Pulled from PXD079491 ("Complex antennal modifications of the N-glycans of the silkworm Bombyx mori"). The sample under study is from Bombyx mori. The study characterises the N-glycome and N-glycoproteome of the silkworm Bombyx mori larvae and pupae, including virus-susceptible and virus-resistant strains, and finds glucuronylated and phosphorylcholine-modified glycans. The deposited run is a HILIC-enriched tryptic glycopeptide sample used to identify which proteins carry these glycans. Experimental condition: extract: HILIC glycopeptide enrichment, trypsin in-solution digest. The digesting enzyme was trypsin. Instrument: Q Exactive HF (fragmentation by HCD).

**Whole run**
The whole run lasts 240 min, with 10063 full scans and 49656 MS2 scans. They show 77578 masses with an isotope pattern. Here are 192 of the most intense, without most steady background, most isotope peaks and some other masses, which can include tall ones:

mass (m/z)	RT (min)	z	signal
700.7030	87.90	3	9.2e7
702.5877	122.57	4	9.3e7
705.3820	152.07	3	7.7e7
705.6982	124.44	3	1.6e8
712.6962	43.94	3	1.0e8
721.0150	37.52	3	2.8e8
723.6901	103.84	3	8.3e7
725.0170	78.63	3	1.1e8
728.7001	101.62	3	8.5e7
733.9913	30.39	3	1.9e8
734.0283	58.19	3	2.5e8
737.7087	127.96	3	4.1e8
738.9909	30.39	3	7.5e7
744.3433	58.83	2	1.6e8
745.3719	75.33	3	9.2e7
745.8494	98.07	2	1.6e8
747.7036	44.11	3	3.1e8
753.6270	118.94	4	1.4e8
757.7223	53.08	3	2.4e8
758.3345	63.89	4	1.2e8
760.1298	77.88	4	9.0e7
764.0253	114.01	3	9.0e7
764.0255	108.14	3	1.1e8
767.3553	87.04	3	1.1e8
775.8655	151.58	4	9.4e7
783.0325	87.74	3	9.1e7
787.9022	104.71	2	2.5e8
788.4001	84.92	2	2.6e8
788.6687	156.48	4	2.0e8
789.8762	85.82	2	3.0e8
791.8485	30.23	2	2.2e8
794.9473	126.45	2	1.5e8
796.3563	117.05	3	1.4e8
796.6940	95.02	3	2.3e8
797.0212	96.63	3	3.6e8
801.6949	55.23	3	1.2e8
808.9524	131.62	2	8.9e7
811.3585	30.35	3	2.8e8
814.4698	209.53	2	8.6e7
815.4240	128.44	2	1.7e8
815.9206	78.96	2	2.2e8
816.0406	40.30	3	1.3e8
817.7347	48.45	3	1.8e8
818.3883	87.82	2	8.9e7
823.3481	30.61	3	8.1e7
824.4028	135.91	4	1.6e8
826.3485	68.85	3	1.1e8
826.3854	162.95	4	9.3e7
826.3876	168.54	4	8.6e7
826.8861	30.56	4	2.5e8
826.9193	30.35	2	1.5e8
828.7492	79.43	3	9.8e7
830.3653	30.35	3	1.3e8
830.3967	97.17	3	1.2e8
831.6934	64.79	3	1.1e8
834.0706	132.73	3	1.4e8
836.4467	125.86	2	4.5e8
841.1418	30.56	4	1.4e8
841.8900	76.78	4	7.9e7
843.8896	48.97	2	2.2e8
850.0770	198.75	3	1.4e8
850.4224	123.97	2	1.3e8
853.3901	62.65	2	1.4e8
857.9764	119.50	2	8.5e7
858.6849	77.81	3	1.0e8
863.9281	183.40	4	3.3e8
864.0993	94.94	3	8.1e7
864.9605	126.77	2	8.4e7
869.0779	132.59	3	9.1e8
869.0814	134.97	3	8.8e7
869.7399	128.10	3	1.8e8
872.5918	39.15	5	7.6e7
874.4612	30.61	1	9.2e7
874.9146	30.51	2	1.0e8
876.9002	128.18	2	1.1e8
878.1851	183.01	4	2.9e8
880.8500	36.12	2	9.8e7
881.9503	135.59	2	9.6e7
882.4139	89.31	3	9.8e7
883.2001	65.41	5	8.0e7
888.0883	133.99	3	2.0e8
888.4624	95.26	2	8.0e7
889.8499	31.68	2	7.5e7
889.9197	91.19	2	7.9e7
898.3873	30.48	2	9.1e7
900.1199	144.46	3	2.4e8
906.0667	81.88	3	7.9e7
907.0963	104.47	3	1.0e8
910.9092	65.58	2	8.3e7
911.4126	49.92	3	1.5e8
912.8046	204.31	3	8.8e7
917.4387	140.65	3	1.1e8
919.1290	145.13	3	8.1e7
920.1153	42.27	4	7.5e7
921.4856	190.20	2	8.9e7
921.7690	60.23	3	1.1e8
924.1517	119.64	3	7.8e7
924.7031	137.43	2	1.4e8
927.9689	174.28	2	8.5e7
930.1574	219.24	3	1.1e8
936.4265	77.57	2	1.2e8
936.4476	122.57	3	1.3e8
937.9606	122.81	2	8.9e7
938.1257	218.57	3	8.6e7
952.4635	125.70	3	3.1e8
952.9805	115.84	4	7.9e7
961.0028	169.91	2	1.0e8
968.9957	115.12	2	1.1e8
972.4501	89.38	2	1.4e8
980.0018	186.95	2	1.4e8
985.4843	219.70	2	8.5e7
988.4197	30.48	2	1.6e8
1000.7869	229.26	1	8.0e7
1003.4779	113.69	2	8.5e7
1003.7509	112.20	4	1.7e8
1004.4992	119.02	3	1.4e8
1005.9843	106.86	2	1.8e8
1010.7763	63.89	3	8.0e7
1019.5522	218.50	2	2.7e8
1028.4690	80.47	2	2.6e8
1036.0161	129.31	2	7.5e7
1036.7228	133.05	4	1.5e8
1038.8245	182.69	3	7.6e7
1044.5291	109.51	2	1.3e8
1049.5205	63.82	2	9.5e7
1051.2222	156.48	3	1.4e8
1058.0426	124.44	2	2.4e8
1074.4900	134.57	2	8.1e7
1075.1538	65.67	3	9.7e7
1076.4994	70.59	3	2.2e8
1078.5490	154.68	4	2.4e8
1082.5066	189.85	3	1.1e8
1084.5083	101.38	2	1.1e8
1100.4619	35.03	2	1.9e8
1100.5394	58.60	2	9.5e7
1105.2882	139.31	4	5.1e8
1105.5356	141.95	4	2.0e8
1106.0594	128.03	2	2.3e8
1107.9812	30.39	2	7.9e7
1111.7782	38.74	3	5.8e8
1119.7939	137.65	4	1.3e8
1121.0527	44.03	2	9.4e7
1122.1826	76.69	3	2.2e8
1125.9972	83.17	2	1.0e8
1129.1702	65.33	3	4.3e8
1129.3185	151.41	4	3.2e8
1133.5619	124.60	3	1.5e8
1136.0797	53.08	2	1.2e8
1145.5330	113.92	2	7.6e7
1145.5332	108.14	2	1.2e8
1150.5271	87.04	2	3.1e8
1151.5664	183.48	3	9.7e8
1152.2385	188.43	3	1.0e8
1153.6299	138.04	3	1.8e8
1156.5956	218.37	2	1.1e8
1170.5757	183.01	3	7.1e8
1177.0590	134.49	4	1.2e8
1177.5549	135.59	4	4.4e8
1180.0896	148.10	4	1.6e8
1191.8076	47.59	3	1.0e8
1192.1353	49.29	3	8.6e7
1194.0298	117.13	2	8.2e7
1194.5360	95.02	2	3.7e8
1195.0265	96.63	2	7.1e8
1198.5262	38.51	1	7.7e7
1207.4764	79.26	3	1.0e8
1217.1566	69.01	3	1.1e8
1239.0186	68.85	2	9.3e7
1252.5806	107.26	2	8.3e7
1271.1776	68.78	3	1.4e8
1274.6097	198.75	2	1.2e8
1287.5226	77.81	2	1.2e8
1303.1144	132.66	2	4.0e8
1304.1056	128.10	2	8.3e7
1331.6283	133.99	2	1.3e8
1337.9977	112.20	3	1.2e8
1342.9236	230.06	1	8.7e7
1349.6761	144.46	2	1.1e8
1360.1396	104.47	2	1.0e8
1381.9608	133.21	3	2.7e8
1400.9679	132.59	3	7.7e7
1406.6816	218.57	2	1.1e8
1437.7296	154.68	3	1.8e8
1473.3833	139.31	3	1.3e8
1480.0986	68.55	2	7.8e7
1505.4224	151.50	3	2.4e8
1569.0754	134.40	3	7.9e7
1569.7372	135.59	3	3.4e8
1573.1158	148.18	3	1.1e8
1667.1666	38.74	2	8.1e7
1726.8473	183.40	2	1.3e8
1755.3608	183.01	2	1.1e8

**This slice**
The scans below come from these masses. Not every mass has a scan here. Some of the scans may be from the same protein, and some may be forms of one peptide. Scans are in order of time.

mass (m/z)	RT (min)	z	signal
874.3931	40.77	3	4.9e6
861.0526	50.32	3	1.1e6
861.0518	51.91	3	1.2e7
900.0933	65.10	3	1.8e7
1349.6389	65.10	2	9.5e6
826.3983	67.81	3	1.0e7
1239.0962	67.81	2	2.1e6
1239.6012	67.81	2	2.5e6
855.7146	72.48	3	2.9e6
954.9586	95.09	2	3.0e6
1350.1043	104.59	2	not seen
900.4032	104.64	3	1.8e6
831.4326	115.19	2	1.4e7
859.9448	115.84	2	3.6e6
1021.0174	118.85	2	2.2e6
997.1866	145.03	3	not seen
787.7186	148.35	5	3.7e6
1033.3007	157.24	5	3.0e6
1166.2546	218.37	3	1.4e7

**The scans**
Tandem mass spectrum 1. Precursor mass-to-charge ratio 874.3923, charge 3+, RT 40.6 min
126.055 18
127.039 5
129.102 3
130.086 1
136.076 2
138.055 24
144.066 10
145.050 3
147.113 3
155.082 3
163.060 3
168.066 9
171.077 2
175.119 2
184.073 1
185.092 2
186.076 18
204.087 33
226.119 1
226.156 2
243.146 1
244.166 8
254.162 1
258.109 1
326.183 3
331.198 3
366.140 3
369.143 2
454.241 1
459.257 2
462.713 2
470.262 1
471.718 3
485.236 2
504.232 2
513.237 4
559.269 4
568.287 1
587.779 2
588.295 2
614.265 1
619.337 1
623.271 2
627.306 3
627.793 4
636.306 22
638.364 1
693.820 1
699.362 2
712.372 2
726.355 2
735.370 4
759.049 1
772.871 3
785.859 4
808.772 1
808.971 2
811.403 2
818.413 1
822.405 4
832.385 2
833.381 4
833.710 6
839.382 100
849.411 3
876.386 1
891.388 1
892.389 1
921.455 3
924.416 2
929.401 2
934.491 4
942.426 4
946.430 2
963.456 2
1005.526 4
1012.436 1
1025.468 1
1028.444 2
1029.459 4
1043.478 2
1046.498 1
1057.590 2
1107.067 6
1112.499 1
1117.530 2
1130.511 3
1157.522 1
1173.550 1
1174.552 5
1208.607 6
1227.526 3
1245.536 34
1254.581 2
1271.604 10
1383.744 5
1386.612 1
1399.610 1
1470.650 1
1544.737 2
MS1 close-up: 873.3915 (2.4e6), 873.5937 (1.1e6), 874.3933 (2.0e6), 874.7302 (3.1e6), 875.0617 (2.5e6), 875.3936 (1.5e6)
Assignments: none
Interpretation: no reliable match

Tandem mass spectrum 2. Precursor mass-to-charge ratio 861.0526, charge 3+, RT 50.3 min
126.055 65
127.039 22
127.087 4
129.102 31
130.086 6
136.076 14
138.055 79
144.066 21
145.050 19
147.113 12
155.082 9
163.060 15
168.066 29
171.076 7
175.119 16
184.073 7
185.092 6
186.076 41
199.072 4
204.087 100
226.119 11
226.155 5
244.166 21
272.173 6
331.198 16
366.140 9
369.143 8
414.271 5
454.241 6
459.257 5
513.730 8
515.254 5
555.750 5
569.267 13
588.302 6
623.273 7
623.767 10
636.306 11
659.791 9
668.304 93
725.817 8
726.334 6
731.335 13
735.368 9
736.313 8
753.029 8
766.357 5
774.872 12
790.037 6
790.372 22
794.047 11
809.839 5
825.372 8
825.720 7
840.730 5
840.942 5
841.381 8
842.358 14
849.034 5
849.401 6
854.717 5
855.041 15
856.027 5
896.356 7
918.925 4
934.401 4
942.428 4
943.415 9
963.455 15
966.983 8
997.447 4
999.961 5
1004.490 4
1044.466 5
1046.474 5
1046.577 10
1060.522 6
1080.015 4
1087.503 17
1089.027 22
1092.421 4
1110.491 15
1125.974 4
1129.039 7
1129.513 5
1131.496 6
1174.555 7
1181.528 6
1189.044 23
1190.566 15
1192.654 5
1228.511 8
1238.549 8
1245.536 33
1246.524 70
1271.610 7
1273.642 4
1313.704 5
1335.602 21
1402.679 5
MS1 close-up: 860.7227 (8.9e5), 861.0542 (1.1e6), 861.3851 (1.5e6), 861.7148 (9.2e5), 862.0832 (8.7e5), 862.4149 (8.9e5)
Assignments: y1 +K = 147.113, y2 +P = 244.166, y3 +S = 331.198, y4 +Q = 459.257, y5 +E = 588.302, y6 +F = 735.368, y8 +NN = 963.455, y9 +M(ox) = 1110.491, y9++ = 555.750, y10 +A = 1181.528, y11 +G = 1238.549, y12 +P = 1335.602, y12++ = 668.304, y13++ +D = 725.817, b4 = 454.241, b5 +N(deam) = 569.267, b8 +GTD = 842.358, b9 +T = 943.415, b10 +T = 1044.466, b11 +S = 1131.496, b12 +D = 1246.524, b12++ = 623.767, b15++ +PGA = 736.313, b16++ +M(ox) = 809.839, b21++ = 1125.974, y1-H2O = 129.102, y1-NH3 = 130.086, y2-H2O = 226.155, y11-CH4SO = 1174.555, y12-CH4SO = 1271.610, y12-CH4SO++ = 636.306, y12-NH3++ = 659.791, b10-H2O++ = 513.730, b12-H2O = 1228.511, precursor-H2O+++ = 855.041, int. PGA = 226.119
Interpretation: RPAEN(deam)GTDTTSDPGAM(ox)NNFEQSPK, firm, 98%
Source protein: FERM domain-containing protein (A0A8R2R863)

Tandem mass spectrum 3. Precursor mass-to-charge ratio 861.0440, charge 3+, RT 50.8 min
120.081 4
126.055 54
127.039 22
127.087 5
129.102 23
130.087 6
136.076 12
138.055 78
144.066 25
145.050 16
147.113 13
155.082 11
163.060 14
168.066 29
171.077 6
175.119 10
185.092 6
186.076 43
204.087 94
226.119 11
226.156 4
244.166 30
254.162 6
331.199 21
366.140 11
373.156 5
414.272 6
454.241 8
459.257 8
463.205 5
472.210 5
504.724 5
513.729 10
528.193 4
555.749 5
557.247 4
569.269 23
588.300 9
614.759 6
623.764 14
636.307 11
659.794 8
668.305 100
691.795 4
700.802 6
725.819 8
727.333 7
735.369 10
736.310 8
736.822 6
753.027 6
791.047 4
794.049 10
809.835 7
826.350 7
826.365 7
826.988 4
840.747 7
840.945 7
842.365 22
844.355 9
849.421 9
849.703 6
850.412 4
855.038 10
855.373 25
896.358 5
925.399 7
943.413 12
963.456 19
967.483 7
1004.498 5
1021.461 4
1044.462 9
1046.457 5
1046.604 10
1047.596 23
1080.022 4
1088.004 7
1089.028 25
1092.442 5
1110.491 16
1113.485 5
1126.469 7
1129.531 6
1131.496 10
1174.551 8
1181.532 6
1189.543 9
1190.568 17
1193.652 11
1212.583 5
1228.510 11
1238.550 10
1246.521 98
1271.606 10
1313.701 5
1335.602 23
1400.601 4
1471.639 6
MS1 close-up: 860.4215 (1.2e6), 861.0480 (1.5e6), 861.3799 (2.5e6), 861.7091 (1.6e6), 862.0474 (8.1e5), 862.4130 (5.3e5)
Same precursor as scan 2 and at about the same time. Recurring here: scan 2's y8, y9, y9++, y10, y11, y12, y12++ and y13++.
Assignments: y1 +K = 147.113, y2 +P = 244.166, y3 +S = 331.199, y4 +Q = 459.257, y5 +E = 588.300, y6 +F = 735.369, y8 +NN = 963.456, y9 +M(ox) = 1110.491, y9++ = 555.749, y10 +A = 1181.532, y11 +G = 1238.550, y12 +P = 1335.602, y12++ = 668.305, y13++ +D = 725.819, b2 +RP = 254.162, b4 +AE = 454.241, b5 +N(deam) = 569.269, b7 +GT = 727.333, b8 +D = 842.365, b9 +T = 943.413, b9++ = 472.210, b10 +T = 1044.462, b11 +S = 1131.496, b12 +D = 1246.521, b12++ = 623.764, b14 +PG = 1400.601, b14++ = 700.802, b15 +A = 1471.639, b16++ +M(ox) = 809.835, y1-H2O = 129.102, y1-NH3 = 130.087, y2-H2O = 226.156, y11-CH4SO = 1174.551, y12-CH4SO = 1271.606, y12-CH4SO++ = 636.307, y12-NH3++ = 659.794, b9-H2O = 925.399, b9-H2O++ = 463.205, b10-H2O++ = 513.729, b11-H2O = 1113.485, b11-H2O++ = 557.247, b12-H2O = 1228.510, b12-H2O++ = 614.759, b14-H2O++ = 691.795, precursor-H2O+++ = 855.038, precursor-NH3+++ = 855.373, int. PG-CO = 127.087, int. PG = 155.082, int. SP = 185.092, int. PGA = 226.119, int. PGAM(ox) = 373.156, imm. F = 120.081
Interpretation: RPAEN(deam)GTDTTSDPGAM(ox)NNFEQSPK, firm, 98%
Source protein: FERM domain-containing protein (A0A8R2R863)

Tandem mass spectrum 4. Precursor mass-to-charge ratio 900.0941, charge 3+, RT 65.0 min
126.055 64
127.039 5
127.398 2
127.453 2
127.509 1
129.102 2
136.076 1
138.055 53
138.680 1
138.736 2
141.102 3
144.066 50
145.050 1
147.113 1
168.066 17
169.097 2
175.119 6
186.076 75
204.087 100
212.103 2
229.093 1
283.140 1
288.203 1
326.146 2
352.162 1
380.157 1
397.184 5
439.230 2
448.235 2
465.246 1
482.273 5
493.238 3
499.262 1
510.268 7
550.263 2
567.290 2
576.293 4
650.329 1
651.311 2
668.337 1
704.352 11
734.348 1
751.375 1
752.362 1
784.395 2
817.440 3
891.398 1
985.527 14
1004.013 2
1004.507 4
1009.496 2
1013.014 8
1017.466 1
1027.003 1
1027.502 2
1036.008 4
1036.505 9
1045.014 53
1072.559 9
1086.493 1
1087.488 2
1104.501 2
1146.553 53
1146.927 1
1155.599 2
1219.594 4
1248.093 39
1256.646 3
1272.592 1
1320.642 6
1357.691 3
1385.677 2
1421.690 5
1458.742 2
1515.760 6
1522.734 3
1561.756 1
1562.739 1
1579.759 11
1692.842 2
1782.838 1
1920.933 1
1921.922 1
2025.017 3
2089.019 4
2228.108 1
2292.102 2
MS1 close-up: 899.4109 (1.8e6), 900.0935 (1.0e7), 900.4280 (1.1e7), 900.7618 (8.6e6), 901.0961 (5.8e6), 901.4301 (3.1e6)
Assignments: y1 +R = 175.119, y2 +I = 288.203, y3 +C(cam) = 448.235, y4 +Q = 576.293, y5 +Q = 704.352, y6 +I = 817.440, y8 +PA = 985.527, y9 +S = 1072.559, y10 +M(ox) = 1219.594, y11 +T = 1320.642, y12 +T = 1421.690, y13 +T = 1522.734, y14 +G = 1579.759, y15 +L = 1692.842, y17 +NN = 1920.933, y18++ +P = 1009.496, b2 +AP = 169.097, b3 +N = 283.140, b4 +N = 397.184, b5 +L = 510.268, b6 +G = 567.290, b7 +T = 668.337, b10 +TTM(ox) = 1017.466, b11 +S = 1104.501, b13 +PA = 1272.592, b14 +I = 1385.677, y10-CH4SO = 1155.599, y11-CH4SO = 1256.646, y12-CH4SO = 1357.691, y13-CH4SO = 1458.742, y14-CH4SO = 1515.760, y14-H2O = 1561.756, y14-NH3 = 1562.739, b4-NH3 = 380.157, b5-NH3 = 493.238, b6-NH3 = 550.263, b7-H2O = 650.329, b7-NH3 = 651.311, b8-H2O = 751.375, b8-NH3 = 752.362, b11-H2O = 1086.493, a2 = 141.102, a5 = 482.273, HexNAc fragment oxonium = 138.055, HexNAc fragment oxonium = 144.066, HexNAc-2H2O oxonium = 168.066, HexNAc-H2O oxonium = 186.076, HexNAc oxonium = 204.087, Y0++ = 1045.014, Y1++ = 1146.553, Y0 = 2089.019, Y1 = 2292.102, int. PN = 212.103, int. NN = 229.093, int. PNN = 326.146, int. PNNL = 439.230, b11-H2O M+1 = 1087.488, y17 M+1 = 1921.922
Interpretation: APNNLGTTTM(ox)SPAIQQC(cam)IR and O-linked sugar of composition HexNAc3 (+609.238 Da), position not fixed by the fragments, good, 90%
Source protein: Protease inhibitor 1 (692992, Q2F5I4)

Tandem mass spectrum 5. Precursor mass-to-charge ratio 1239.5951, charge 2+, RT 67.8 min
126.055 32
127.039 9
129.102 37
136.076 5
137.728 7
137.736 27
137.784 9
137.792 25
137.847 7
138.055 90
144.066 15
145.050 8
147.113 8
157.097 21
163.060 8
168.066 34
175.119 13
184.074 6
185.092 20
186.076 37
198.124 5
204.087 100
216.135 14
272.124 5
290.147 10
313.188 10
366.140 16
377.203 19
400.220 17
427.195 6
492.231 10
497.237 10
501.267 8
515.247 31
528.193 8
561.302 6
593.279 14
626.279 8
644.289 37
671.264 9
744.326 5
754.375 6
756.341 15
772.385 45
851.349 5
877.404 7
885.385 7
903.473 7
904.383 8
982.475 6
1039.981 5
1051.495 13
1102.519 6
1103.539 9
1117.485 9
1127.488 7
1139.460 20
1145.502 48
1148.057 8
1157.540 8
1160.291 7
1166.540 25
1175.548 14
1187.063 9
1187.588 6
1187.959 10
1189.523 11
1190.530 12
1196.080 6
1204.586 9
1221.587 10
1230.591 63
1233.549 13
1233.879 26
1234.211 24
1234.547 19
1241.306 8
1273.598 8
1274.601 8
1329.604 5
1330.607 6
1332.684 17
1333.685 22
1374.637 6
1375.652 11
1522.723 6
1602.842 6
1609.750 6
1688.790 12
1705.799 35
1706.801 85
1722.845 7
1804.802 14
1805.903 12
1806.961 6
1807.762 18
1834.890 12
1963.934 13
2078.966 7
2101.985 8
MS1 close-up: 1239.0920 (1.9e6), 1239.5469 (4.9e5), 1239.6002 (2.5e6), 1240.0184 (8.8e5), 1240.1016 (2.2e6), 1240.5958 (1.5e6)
Assignments: y1 +K = 147.113, y3 +TE = 377.203, y4 +D = 492.231, y5 +T = 593.279, y6 +Y = 756.341, y7 +E = 885.385, y9 +PY = 1145.502, y10 +K = 1273.598, y11 +T = 1374.637, y14 +PSF = 1705.799, b2 +SP = 185.092, b3 +S = 272.124, b4 +K = 400.220, b5 +D = 515.247, b6 +E = 644.289, b7 +K = 772.385, b10 +PSF = 1103.539, b11 +T = 1204.586, b12 +K = 1332.684, y1-H2O = 129.102, y9-H2O = 1127.488, y20-NH3++ = 1187.063, b5-H2O = 497.237, b6-H2O = 626.279, b7-H2O = 754.375, a2 = 157.097, int. PSK = 313.188, int. KDEK = 501.267, int. PSFTK = 561.302, imm. Y = 136.076, y10 M+1 = 1274.601, b12 M+1 = 1333.685, y11 M+1 = 1375.652, y14 M+1 = 1706.801
Interpretation: SPSKDEKPSFTKPYEYTDTEK via the M+1 peak, firm, 99%
Source protein: FERM domain-containing protein (A0A8R2R863)

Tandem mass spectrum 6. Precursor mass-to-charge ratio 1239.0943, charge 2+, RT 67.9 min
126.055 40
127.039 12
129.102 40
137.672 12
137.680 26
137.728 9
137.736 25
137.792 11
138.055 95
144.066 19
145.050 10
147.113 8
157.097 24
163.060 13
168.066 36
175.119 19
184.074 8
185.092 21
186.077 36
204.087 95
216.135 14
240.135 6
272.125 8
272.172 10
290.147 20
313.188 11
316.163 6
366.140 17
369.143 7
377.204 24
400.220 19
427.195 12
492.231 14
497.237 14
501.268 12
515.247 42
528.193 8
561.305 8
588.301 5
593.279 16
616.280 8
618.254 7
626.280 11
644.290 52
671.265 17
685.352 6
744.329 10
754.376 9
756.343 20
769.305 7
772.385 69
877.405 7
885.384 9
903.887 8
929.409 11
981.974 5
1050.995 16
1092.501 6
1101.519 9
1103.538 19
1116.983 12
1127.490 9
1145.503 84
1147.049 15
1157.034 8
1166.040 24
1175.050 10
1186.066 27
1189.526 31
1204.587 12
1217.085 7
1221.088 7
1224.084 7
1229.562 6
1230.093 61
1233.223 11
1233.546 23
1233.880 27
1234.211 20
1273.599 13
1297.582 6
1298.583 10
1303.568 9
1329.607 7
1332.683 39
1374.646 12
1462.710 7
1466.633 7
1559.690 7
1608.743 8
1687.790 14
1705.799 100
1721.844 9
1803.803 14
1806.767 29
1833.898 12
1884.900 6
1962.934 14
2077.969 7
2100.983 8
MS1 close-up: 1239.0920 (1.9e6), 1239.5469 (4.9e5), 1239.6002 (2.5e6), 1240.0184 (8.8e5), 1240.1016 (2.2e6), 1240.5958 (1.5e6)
Assignments: y1 +K = 147.113, y3 +TE = 377.204, y4 +D = 492.231, y5 +T = 593.279, y6 +Y = 756.343, y7 +E = 885.384, y9 +PY = 1145.503, y10 +K = 1273.599, y11 +T = 1374.646, y13 +SF = 1608.743, y14 +P = 1705.799, y15 +K = 1833.898, y16 +E = 1962.934, y16++ = 981.974, y17 +D = 2077.969, y19++ +SK = 1147.049, b2 +SP = 185.092, b3 +S = 272.125, b4 +K = 400.220, b5 +D = 515.247, b6 +E = 644.290, b7 +K = 772.385, b10 +PSF = 1103.538, b11 +T = 1204.587, b12 +K = 1332.683, b15 +PYE = 1721.844, b16 +Y = 1884.900, b18 +TD = 2100.983, b18++ = 1050.995, b19++ +T = 1101.519, b20++ +E = 1166.040, y1-H2O = 129.102, y9-H2O = 1127.490, y14-H2O = 1687.790, b5-H2O = 497.237, b6-H2O = 626.280, b7-H2O = 754.376, b20-H2O++ = 1157.034, a2 = 157.097, precursor-H2O++ = 1230.093, int. SK = 216.135, int. PSK = 313.188, int. KDEK = 501.268, int. PSFTK = 561.305, int. PSKDEK = 685.352, int. PYEYTD = 769.305
Interpretation: SPSKDEKPSFTKPYEYTDTEK, firm, 99%
Source protein: FERM domain-containing protein (A0A8R2R863)
Probably co-isolated: EDPSGGQPGGEYNPYGQGAGGPDDR/2 at m/z 1239.02, with y1 = 175.119, y2 = 290.147, b7 = 671.265, y8 = 744.329, y10 = 929.409, y12 = 1189.526, y13 = 1303.568, y14 = 1466.633, y18 = 1806.767

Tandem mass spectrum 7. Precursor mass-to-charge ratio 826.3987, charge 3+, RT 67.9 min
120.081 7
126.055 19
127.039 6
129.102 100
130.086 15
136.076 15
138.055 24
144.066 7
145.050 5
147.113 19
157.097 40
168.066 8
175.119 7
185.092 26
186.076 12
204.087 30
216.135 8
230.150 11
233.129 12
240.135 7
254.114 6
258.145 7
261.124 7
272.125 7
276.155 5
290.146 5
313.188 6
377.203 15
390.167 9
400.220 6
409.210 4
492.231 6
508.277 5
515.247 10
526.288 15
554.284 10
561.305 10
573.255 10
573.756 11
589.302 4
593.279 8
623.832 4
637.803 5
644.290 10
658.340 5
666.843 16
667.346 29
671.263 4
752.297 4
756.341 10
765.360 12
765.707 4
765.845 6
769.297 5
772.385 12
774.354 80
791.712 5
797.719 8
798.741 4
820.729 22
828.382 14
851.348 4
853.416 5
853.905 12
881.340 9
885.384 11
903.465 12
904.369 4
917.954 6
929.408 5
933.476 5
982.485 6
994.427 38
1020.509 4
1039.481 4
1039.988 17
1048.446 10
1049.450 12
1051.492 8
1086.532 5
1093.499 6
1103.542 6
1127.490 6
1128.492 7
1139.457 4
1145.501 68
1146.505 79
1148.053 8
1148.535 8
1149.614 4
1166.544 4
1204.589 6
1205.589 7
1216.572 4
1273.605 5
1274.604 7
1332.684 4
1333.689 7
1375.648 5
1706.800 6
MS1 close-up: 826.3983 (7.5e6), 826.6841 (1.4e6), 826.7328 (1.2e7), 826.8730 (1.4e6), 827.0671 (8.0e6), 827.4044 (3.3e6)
The same neutral mass as scan 6, at another charge and at about the same time. Recurring here: scan 6's y1, y3, y4, y5, y6, y7, y9 and y10.
Assignments: y1 +K = 147.113, y2 +E = 276.155, y3 +T = 377.203, y4 +D = 492.231, y5 +T = 593.279, y6 +Y = 756.341, y7 +E = 885.384, y8 +Y = 1048.446, y9 +P = 1145.501, y9++ = 573.255, y10 +K = 1273.605, y17++ = 1039.481, b2 +SP = 185.092, b3 +S = 272.125, b4 +K = 400.220, b5 +D = 515.247, b6 +E = 644.290, b7 +K = 772.385, b10 +PSF = 1103.542, b11 +T = 1204.589, b12 +K = 1332.684, b12++ = 666.843, y1-H2O = 129.102, y1-NH3 = 130.086, y2-H2O = 258.145, y9-H2O = 1127.490, b3-H2O = 254.114, a2 = 157.097, precursor-NH3+++ = 820.729, int. PSK = 313.188, int. PYE = 390.167, int. PSFTK = 561.305, imm. F = 120.081, imm. Y = 136.076, y9++ M+1 = 573.756, y8 M+1 = 1049.450, y9-H2O M+1 = 1128.492, y9 M+1 = 1146.505, b11 M+1 = 1205.589, y10 M+1 = 1274.604, b12 M+1 = 1333.689
Interpretation: SPSKDEKPSFTKPYEYTDTEK, firm, 99%
Source protein: FERM domain-containing protein (A0A8R2R863)

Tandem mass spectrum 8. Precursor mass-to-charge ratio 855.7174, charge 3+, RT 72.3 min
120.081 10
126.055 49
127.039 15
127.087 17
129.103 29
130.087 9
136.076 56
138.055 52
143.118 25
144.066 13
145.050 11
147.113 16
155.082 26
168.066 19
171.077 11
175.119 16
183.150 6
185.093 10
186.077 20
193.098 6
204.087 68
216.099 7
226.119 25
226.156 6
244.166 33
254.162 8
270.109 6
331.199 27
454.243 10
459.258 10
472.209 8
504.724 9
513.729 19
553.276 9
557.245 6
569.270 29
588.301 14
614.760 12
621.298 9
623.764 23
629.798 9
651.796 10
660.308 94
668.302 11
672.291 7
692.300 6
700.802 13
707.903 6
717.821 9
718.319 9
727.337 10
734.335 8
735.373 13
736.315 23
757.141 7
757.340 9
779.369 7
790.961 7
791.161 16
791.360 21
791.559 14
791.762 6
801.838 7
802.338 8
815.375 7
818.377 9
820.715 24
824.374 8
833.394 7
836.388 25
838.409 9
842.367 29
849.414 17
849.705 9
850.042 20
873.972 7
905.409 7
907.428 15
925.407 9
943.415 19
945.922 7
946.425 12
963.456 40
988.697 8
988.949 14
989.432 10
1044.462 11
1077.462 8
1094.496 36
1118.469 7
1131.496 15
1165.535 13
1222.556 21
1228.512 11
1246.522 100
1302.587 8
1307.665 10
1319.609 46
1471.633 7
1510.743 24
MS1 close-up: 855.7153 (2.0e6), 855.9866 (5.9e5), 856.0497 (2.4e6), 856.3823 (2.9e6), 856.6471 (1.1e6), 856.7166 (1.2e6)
Against scan 3, the neutral mass is about 15.98 Da lighter. Shared peaks include scan 3's b15, y1, y2, y3, y4, y5, y6 and y8. Moved by the same mass, divided by the ion's charge: scan 3's b16++ to 801.838, y9 to 1094.496, y10 to 1165.535, y11 to 1222.556, y12 to 1319.609.
Assignments: y1 +K = 147.113, y2 +P = 244.166, y3 +S = 331.199, y4 +Q = 459.258, y5 +E = 588.301, y6 +F = 735.373, y7 +N = 849.414, y8 +N = 963.456, y9 +M = 1094.496, y10 +A = 1165.535, y11 +G = 1222.556, y12 +P = 1319.609, y12++ = 660.308, y13++ +D = 717.821, b2 +RP = 254.162, b4 +AE = 454.243, b5 +N(deam) = 569.270, b7 +GT = 727.337, b8 +D = 842.367, b9 +T = 943.415, b9++ = 472.209, b10 +T = 1044.462, b11 +S = 1131.496, b12 +D = 1246.522, b12++ = 623.764, b13++ +P = 672.291, b14++ +G = 700.802, b15 +A = 1471.633, b15++ = 736.315, b16++ +M = 801.838, y1-H2O = 129.103, y1-NH3 = 130.087, y2-H2O = 226.156, y8-NH3 = 946.425, y9-NH3 = 1077.462, y12-NH3 = 1302.587, y12-NH3++ = 651.796, b9-H2O = 925.407, b10-H2O++ = 513.729, b11-H2O++ = 557.245, b12-H2O = 1228.512, b12-H2O++ = 614.760, precursor-H2O+++ = 849.705, precursor-NH3+++ = 850.042, int. PG-CO = 127.087, int. PG = 155.082, int. SP = 185.093, int. QS = 216.099, int. PGA = 226.119, int. DPG = 270.109, imm. F = 120.081, y13++ M+1 = 718.319, b16++ M+1 = 802.338
Interpretation: RPAEN(deam)GTDTTSDPGAMNNFEQSPK, firm, 98%
Source protein: FERM domain-containing protein (A0A8R2R863)

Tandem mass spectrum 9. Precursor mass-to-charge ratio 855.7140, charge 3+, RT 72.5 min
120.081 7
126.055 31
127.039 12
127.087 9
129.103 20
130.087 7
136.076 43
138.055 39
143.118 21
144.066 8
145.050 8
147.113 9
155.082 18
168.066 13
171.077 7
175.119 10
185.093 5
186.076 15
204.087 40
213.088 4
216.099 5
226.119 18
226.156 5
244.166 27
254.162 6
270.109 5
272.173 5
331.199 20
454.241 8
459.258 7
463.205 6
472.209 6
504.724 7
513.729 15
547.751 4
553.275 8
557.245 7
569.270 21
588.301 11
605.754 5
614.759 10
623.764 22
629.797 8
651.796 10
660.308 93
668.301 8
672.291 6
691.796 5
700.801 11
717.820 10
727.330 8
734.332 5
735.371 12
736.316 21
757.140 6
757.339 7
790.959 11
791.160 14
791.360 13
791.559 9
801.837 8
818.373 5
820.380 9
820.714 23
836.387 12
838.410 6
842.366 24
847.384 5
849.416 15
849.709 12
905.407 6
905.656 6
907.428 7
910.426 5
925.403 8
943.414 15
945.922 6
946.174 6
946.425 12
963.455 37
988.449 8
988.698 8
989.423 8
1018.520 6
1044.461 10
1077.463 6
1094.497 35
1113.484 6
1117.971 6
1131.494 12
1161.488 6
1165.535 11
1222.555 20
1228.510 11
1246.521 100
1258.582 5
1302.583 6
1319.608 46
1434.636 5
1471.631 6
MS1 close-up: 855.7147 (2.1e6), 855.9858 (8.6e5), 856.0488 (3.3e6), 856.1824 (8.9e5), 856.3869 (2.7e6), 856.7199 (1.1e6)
The same precursor as scan 8 and at about the same time. Shared peaks include scan 8's y7, y8, y9, y10, y11, y12, y12++ and y13++.
Assignments: y1 +K = 147.113, y2 +P = 244.166, y3 +S = 331.199, y4 +Q = 459.258, y5 +E = 588.301, y6 +F = 735.371, y7 +N = 849.416, y8 +N = 963.455, y9 +M = 1094.497, y9++ = 547.751, y10 +A = 1165.535, y11 +G = 1222.555, y12 +P = 1319.608, y12++ = 660.308, y13 +D = 1434.636, y13++ = 717.820, b2 +RP = 254.162, b4 +AE = 454.241, b5 +N(deam) = 569.270, b8 +GTD = 842.366, b9 +T = 943.414, b9++ = 472.209, b10 +T = 1044.461, b11 +S = 1131.494, b12 +D = 1246.521, b12++ = 623.764, b13++ +P = 672.291, b14++ +G = 700.801, b15 +A = 1471.631, b15++ = 736.316, b16++ +M = 801.837, b19++ +NNF = 989.423, b21++ +EQ = 1117.971, b22++ +S = 1161.488, y1-H2O = 129.103, y1-NH3 = 130.087, y2-H2O = 226.156, y8-NH3 = 946.425, y9-NH3 = 1077.463, y12-NH3 = 1302.583, y12-NH3++ = 651.796, b9-H2O = 925.403, b9-H2O++ = 463.205, b10-H2O++ = 513.729, b11-H2O = 1113.484, b11-H2O++ = 557.245, b12-H2O = 1228.510, b12-H2O++ = 614.759, b14-H2O++ = 691.796, precursor-H2O+++ = 849.709, int. PG-CO = 127.087, int. PG = 155.082, int. SP = 185.093, int. DP = 213.088, int. QS = 216.099, int. PGA = 226.119, int. DPG = 270.109, imm. F = 120.081
Interpretation: RPAEN(deam)GTDTTSDPGAMNNFEQSPK, firm, 98%
Source protein: FERM domain-containing protein (A0A8R2R863)

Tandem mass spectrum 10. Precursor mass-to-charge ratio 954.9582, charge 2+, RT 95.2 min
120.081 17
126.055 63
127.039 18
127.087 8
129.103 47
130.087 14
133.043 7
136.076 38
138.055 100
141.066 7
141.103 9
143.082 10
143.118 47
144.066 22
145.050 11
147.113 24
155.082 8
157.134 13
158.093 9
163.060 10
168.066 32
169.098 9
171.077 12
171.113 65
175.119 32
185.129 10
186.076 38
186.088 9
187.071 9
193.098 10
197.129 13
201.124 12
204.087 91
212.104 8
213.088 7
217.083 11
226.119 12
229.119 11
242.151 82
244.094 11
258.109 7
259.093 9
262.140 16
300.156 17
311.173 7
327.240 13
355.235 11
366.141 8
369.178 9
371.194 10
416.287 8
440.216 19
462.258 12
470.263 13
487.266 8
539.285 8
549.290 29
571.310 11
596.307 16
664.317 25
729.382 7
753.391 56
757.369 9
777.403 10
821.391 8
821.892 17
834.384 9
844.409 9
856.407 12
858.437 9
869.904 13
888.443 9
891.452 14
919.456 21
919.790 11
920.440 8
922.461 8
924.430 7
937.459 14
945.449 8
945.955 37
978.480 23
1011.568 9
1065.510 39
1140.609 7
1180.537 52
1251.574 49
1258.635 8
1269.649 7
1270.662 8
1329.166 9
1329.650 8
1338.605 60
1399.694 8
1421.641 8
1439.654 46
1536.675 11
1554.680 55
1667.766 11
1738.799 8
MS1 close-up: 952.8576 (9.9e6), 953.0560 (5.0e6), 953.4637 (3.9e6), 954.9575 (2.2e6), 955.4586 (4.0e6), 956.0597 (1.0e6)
Assignments: y1 +K = 147.113, y2 +D = 262.140, y4 +SL = 462.258, y5 +S = 549.290, y6 +D = 664.317, y7 +L = 777.403, y8 +N = 891.452, y9 +S = 978.480, y10 +S = 1065.510, y11 +D = 1180.537, y12 +A = 1251.574, y13 +S = 1338.605, y14 +T = 1439.654, y15 +D = 1554.680, y16 +L = 1667.766, y16++ = 834.384, y17 +A = 1738.799, y17++ = 869.904, b2 +VA = 171.113, b3 +A = 242.151, b4 +L = 355.235, b5 +D = 470.263, b6 +T = 571.310, b8 +SA = 729.382, b9 +D = 844.409, y1-H2O = 129.103, y1-NH3 = 130.087, y14-H2O = 1421.641, y15-H2O = 1536.675, a2 = 143.118, a4 = 327.240, precursor-H2O++ = 945.955, int. AA = 143.082, int. AL-CO = 157.134, int. AL = 185.129, int. AD = 187.071, int. SL = 201.124, int. DT = 217.083, int. LD = 229.119, int. ALD = 300.156, int. AALD = 371.194
Interpretation: VAALDTSADSSNLDSSLDK, firm, 99%
Source protein: FERM domain-containing protein (A0A8R2R863)

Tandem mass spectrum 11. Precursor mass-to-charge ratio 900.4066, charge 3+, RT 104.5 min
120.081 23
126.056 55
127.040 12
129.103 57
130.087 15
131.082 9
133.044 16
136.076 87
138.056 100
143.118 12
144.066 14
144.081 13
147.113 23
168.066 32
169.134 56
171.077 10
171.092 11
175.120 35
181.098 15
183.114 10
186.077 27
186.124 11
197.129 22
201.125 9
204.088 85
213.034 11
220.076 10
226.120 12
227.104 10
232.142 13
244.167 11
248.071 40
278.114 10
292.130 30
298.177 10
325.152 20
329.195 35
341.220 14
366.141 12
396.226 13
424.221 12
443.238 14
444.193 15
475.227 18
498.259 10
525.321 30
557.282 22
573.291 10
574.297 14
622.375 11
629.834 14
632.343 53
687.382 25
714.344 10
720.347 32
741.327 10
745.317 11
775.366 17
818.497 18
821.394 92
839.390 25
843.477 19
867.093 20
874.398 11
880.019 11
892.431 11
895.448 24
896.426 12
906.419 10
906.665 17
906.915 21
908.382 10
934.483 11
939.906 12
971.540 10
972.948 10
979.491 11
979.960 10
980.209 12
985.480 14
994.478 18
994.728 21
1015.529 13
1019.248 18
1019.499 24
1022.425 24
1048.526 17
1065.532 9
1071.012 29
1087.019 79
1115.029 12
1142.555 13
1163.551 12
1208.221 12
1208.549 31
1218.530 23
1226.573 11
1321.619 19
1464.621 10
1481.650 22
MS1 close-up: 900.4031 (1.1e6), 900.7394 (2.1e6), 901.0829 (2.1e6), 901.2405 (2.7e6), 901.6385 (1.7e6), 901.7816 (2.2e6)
Assignments: y1 +R = 175.120, y2 +G = 232.142, y3 +P = 329.195, y4 +N = 443.238, y5 +N = 557.282, y6 +Y = 720.347, y7 +T = 821.394, y8 +I = 934.483, y9 +N = 1048.526, y10 +D = 1163.551, y12 +GT = 1321.619, y13 +C(cam) = 1481.650, y13++ = 741.327, y15++ +PV = 839.390, y22++ = 1226.573, b2 +SC(cam) = 248.071, b4 +PV = 444.193, b7 +TAE = 745.317, b8 +Y = 908.382, b9 +N = 1022.425, y13-NH3 = 1464.621, a2 = 220.076, int. PVT = 298.177, int. PVTAE = 498.259, imm. C(cam) = 133.044, imm. Y = 136.076
Interpretation: SC(cam)PVTAEYNPVC(cam)GTDNITYNNPGR, firm, 99%
Source protein: Protease inhibitor 1 (692992, Q2F5I4)

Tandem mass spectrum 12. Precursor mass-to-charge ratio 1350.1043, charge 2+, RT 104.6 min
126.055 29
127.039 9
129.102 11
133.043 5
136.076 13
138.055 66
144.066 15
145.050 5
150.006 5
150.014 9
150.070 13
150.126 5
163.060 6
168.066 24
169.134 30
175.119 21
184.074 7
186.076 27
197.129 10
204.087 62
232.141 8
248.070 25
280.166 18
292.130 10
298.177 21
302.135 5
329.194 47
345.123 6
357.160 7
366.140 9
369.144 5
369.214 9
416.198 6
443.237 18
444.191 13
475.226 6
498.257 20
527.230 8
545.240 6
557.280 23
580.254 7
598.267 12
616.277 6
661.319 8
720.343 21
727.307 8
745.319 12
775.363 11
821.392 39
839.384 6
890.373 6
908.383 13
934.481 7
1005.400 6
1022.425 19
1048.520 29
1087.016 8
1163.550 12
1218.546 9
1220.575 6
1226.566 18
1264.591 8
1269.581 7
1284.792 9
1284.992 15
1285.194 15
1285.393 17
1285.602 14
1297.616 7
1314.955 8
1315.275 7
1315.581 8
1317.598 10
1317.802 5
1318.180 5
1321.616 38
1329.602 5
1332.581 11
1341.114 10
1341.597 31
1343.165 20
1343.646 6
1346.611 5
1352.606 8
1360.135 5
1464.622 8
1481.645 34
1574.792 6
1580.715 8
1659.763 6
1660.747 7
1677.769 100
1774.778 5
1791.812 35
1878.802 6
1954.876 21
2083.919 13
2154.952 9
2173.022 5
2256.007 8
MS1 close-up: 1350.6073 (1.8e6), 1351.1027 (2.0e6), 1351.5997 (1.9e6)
Same neutral mass as scan 11, in a different charge state and at about the same time. Recurring here: that scan's y7, y8, y9, y10, y12, y13, y15++ and y22++.
Assignments: y1 +R = 175.119, y2 +G = 232.141, y3 +P = 329.194, y4 +N = 443.237, y5 +N = 557.280, y6 +Y = 720.343, y7 +T = 821.392, y8 +I = 934.481, y9 +N = 1048.520, y10 +D = 1163.550, y11 +T = 1264.591, y12 +G = 1321.616, y13 +C(cam) = 1481.645, y14 +V = 1580.715, y15 +P = 1677.769, y15++ = 839.384, y16 +N = 1791.812, y17 +Y = 1954.876, y18 +E = 2083.919, y19 +A = 2154.952, y20 +T = 2256.007, y22++ +PV = 1226.566, b2 +SC(cam) = 248.070, b3 +P = 345.123, b4 +V = 444.191, b5 +T = 545.240, b6 +A = 616.277, b7 +E = 745.319, b8 +Y = 908.383, b9 +N = 1022.425, b11 +PV = 1218.546, b17 = 1878.802, y13-NH3 = 1464.622, y15-H2O = 1659.763, y15-NH3 = 1660.747, y16-NH3 = 1774.778, b5-H2O = 527.230, b6-H2O = 598.267, b7-H2O = 727.307, b8-H2O = 890.373, b9-NH3 = 1005.400, a4 = 416.198, int. PV-CO = 169.134, int. PV = 197.129, int. PVT-H2O = 280.166, int. PVT = 298.177, int. TAE = 302.135, int. C(cam)PV = 357.160, int. PVTA = 369.214, int. PVTAE = 498.257, int. PVTAEY = 661.319, imm. C(cam) = 133.043, imm. Y = 136.076
Interpretation: SC(cam)PVTAEYNPVC(cam)GTDNITYNNPGR, firm, 99%
Source protein: Protease inhibitor 1 (692992, Q2F5I4)

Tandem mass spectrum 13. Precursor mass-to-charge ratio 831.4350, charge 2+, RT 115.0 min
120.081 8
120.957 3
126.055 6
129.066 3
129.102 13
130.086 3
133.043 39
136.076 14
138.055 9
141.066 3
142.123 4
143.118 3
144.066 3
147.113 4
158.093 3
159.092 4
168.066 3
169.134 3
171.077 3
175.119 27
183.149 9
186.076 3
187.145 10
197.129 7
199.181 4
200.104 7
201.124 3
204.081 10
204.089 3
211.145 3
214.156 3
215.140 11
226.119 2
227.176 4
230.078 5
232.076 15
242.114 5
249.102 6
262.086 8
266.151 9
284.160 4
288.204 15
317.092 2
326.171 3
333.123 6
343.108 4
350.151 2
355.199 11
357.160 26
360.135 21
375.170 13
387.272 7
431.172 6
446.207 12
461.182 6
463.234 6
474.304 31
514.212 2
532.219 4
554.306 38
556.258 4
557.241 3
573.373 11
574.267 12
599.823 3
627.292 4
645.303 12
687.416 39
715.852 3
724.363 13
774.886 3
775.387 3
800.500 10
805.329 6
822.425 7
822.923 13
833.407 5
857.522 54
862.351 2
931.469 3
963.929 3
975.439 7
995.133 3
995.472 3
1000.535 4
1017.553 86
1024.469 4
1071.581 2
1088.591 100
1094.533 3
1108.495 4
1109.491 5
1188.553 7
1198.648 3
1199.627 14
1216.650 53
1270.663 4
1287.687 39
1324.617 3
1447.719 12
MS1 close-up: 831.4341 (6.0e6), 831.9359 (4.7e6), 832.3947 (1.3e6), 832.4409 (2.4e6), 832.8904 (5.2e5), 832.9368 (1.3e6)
Assignments: y1 +R = 175.119, y2 +L = 288.204, y3 +V = 387.272, y4 +S = 474.304, y5 +V = 573.373, y6 +N = 687.416, y7 +I = 800.500, y8 +G = 857.522, y9 +C(cam) = 1017.553, y10 +A = 1088.591, y11 +Q = 1216.650, y12 +A = 1287.687, y13 +C(cam) = 1447.719, y13++ = 724.363, y14++ +T = 774.886, b2 +LT = 215.140, b3 +C(cam) = 375.170, b4 +A = 446.207, b5 +Q = 574.267, b6 +A = 645.303, b7 +C(cam) = 805.329, b8 +G = 862.351, b9 +I = 975.439, b11 +NV = 1188.553, y1-NH3 = 158.093, y9-NH3 = 1000.535, y11-H2O = 1198.648, y11-NH3 = 1199.627, y11-H2O++ = 599.823, y12-NH3 = 1270.663, y13-NH3++ = 715.852, b2-H2O = 197.129, b3-H2O = 357.160, b5-H2O = 556.258, b5-NH3 = 557.241, b6-H2O = 627.292, a2 = 187.145, precursor-H2O++ = 822.425, precursor-NH3++ = 822.923, int. AQ = 200.104, int. C(cam)A-CO = 204.081, int. C(cam)A = 232.076, int. TC(cam) = 262.086, int. TC(cam)A = 333.123, int. C(cam)AQ = 360.135, int. C(cam)AQA = 431.172, int. TC(cam)AQ = 461.182, imm. C(cam) = 133.043, y14++ M+1 = 775.387
Interpretation: LTC(cam)AQAC(cam)GINVSVLR, firm, 99%
Source protein: Protease inhibitor 1 (692992, Q2F5I4)

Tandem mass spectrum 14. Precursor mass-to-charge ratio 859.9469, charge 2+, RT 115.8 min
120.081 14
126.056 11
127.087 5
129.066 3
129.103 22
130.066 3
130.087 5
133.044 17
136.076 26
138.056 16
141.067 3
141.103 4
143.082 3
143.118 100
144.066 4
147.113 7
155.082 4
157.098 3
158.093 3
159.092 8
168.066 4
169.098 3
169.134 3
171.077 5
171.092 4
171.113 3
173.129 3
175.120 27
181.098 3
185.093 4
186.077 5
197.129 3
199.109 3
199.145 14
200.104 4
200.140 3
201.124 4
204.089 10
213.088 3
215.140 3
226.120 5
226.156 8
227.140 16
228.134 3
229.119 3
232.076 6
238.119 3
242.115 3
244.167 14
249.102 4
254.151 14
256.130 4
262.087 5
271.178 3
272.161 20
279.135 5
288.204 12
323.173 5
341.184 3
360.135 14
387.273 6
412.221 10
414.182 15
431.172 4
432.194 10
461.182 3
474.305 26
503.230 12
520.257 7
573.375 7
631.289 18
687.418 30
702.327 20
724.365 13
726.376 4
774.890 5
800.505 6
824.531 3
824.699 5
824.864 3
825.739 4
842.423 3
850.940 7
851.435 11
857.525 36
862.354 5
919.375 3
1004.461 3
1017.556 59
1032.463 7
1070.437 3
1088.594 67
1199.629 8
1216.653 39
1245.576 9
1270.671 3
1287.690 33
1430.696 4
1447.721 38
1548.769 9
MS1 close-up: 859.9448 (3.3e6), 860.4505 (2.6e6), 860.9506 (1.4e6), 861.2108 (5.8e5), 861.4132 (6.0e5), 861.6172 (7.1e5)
Relative to scan 13, the neutral mass is about 57.02 Da heavier. Recurring here: scan 13's y8, y9, y10, y11, y12, y13, y13++ and y14++. Moved by the same mass: scan 13's b2 to 272.161, b3 to 432.194, b4 to 503.230, b5 to 631.289, b6 to 702.327.
Assignments: y1 +R = 175.120, y2 +L = 288.204, y3 +V = 387.273, y4 +S = 474.305, y5 +V = 573.375, y6 +N = 687.418, y7 +I = 800.505, y8 +G = 857.525, y9 +C(cam) = 1017.556, y10 +A = 1088.594, y11 +Q = 1216.653, y12 +A = 1287.690, y13 +C(cam) = 1447.721, y13++ = 724.365, y14 +T = 1548.769, y14++ = 774.890, b1 +(cam)-L = 171.113, b2 +T = 272.161, b3 +C(cam) = 432.194, b4 +A = 503.230, b5 +Q = 631.289, b6 +A = 702.327, b7 +C(cam) = 862.354, b8 +G = 919.375, b9 +I = 1032.463, b11 +NV = 1245.576, y1-NH3 = 158.093, y2-NH3 = 271.178, y11-NH3 = 1199.629, y12-NH3 = 1270.671, y13-NH3 = 1430.696, b2-H2O = 254.151, b3-H2O = 414.182, a1 = 143.118, a2 = 244.167, precursor-H2O++ = 850.940, precursor-NH3++ = 851.435, int. AQ = 200.104, int. IN-CO = 200.140, int. IN = 228.134, int. C(cam)A = 232.076, int. TC(cam) = 262.087, int. C(cam)AQ = 360.135, int. C(cam)AQA = 431.172, int. TC(cam)AQ = 461.182, imm. C(cam) = 133.044
Interpretation: (cam)-LTC(cam)AQAC(cam)GINVSVLR, good, 85%; else something unlisted, speculative, 15%
Source protein: Protease inhibitor 1 (692992, Q2F5I4)

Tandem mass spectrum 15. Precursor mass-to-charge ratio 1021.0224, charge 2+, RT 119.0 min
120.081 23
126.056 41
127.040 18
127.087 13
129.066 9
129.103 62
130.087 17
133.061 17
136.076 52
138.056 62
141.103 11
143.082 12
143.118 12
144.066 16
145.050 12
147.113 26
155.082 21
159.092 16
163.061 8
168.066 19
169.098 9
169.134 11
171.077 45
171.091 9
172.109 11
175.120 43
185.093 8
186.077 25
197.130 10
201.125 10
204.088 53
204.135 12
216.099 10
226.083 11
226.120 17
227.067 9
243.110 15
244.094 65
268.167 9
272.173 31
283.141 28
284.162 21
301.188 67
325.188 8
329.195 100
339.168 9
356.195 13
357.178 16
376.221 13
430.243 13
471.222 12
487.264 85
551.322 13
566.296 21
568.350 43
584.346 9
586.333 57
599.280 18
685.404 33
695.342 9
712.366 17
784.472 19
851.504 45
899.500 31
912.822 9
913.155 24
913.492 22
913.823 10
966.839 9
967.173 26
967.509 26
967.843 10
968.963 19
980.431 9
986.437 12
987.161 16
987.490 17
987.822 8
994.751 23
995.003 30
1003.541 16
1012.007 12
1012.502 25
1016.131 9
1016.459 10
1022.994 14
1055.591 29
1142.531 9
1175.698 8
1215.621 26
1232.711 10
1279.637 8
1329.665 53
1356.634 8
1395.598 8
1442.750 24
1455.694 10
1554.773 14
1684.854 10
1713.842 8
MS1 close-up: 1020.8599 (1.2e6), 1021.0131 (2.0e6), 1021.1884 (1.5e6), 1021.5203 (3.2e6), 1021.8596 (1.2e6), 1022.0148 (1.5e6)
Assignments: y1 +R = 175.120, y3 +PG = 329.195, y4 +T = 430.243, y5 +G = 487.264, y6 +V = 586.333, y7 +V = 685.404, y8 +V = 784.472, y9 +D = 899.500, y11 +GV = 1055.591, y12 +C(cam) = 1215.621, y13 +N = 1329.665, y14 +L = 1442.750, y16 +NQ = 1684.854, b2 +DQ = 244.094, b3 +I = 357.178, b4 +N = 471.222, b5 +Q = 599.280, b6 +L = 712.366, b8 +NC(cam) = 986.437, b10 +GV = 1142.531, b12 +DV = 1356.634, b13 +V = 1455.694, b14 +V = 1554.773, b2-H2O = 226.083, b2-NH3 = 227.067, b3-H2O = 339.168, b6-NH3 = 695.342, a2 = 216.099, precursor-H2O++ = 1012.007, precursor-NH3++ = 1012.502, int. QIN = 356.195
Interpretation: DQINQLNC(cam)GVDVVVGTPGR, firm, 99%
Source protein: ATP-dependent RNA helicase (A0A8R2QYR7)

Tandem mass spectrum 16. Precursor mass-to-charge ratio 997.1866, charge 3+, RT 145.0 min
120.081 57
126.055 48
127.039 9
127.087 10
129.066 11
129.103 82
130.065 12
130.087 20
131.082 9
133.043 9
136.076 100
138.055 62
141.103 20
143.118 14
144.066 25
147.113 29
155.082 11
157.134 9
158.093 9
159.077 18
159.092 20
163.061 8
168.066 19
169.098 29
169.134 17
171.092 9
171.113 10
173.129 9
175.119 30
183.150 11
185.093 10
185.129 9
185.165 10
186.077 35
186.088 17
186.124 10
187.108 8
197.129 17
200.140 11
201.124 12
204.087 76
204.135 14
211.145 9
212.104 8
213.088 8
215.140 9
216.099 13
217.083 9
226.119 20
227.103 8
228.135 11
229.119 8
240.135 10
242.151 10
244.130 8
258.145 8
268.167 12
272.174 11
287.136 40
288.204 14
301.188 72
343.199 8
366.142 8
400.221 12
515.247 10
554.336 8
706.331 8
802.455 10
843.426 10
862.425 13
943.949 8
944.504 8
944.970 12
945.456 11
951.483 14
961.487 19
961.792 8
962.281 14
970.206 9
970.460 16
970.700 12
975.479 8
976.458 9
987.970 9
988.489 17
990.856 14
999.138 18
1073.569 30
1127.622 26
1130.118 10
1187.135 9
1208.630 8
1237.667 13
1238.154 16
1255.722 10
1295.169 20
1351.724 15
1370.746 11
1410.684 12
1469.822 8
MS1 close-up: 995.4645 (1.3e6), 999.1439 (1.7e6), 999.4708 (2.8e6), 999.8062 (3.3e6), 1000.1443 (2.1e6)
Assignments: y1 +K = 147.113, y2 +G = 204.135, y3 +P = 301.188, y6 +GPV = 554.336, y8 +TF = 802.455, y11 +PID = 1127.622, y12 +K = 1255.722, y13 +D = 1370.746, y14 +V = 1469.822, y20++ = 1073.569, y21++ +L = 1130.118, y22++ +N = 1187.135, y23++ +T = 1237.667, y25++ +LD = 1351.724, b2 +TG = 159.077, b3 +Q = 287.136, b4 +L = 400.221, b5 +D = 515.247, b8 +TNL = 843.426, b24++ = 1295.169, y1-H2O = 129.103, y1-NH3 = 130.087, y2-H2O = 186.124, y2-NH3 = 187.108, a2 = 131.082, precursor-H2O+++ = 990.856, int. VDK = 343.199, imm. F = 120.081, imm. Y = 136.076
Interpretation: TGQLDTNLGQQYSIVDKPIDTFGPVPGK via the M+1 peak, firm, 99%
Source protein: FERM domain-containing protein (A0A8R2R863)

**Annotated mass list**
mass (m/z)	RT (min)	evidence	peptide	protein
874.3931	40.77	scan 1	unlabelled	-
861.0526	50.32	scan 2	RPAEN(deam)GTDTTSDPGAM(ox)NNFEQSPK	FERM domain-containing protein (A0A8R2R863)
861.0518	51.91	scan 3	RPAEN(deam)GTDTTSDPGAM(ox)NNFEQSPK	FERM domain-containing protein (A0A8R2R863)
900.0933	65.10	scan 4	APNNLGTTTM(ox)SPAIQQC(cam)IR and O-linked sugar of composition HexNAc3 (+609.238 Da), position not fixed by the fragments	Protease inhibitor 1 (Q2F5I4)
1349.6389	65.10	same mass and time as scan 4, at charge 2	APNNLGTTTM(ox)SPAIQQC(cam)IR plus O-linked sugar of composition HexNAc3 (+609.238 Da), site not determined	Protease inhibitor 1 (Q2F5I4)
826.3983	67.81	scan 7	SPSKDEKPSFTKPYEYTDTEK	FERM domain-containing protein (A0A8R2R863)
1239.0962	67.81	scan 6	SPSKDEKPSFTKPYEYTDTEK	FERM domain-containing protein (A0A8R2R863)
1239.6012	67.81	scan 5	SPSKDEKPSFTKPYEYTDTEK via the M+1 peak	FERM domain-containing protein (A0A8R2R863)
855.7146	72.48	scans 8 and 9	RPAEN(deam)GTDTTSDPGAMNNFEQSPK	FERM domain-containing protein (A0A8R2R863)
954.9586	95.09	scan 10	VAALDTSADSSNLDSSLDK	FERM domain-containing protein (A0A8R2R863)
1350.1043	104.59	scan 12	SC(cam)PVTAEYNPVC(cam)GTDNITYNNPGR	Protease inhibitor 1 (Q2F5I4)
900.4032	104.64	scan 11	SC(cam)PVTAEYNPVC(cam)GTDNITYNNPGR	Protease inhibitor 1 (Q2F5I4)
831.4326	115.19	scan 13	LTC(cam)AQAC(cam)GINVSVLR	Protease inhibitor 1 (Q2F5I4)
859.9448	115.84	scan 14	(cam)-LTC(cam)AQAC(cam)GINVSVLR	Protease inhibitor 1 (Q2F5I4)
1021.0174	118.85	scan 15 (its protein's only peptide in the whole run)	DQINQLNC(cam)GVDVVVGTPGR	ATP-dependent RNA helicase (A0A8R2QYR7) (rests on one peptide)
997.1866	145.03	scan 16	TGQLDTNLGQQYSIVDKPIDTFGPVPGK via the M+1 peak	FERM domain-containing protein (A0A8R2R863)
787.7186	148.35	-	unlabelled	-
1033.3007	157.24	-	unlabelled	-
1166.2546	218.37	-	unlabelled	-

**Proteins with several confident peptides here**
- Scans 2, 3, 5, 6, 7, 8, 9, 10 and 16: 4 peptides of FERM domain-containing protein (A0A8R2R863). These scans cover residues 460-483, 531-570 and 1002-1029 of its 3034 residues.
- Scans 4, 11, 12, 13 and 14: 3 peptides of Protease inhibitor 1 (692992, Q2F5I4). These scans cover residues 78-135 of its 148 residues.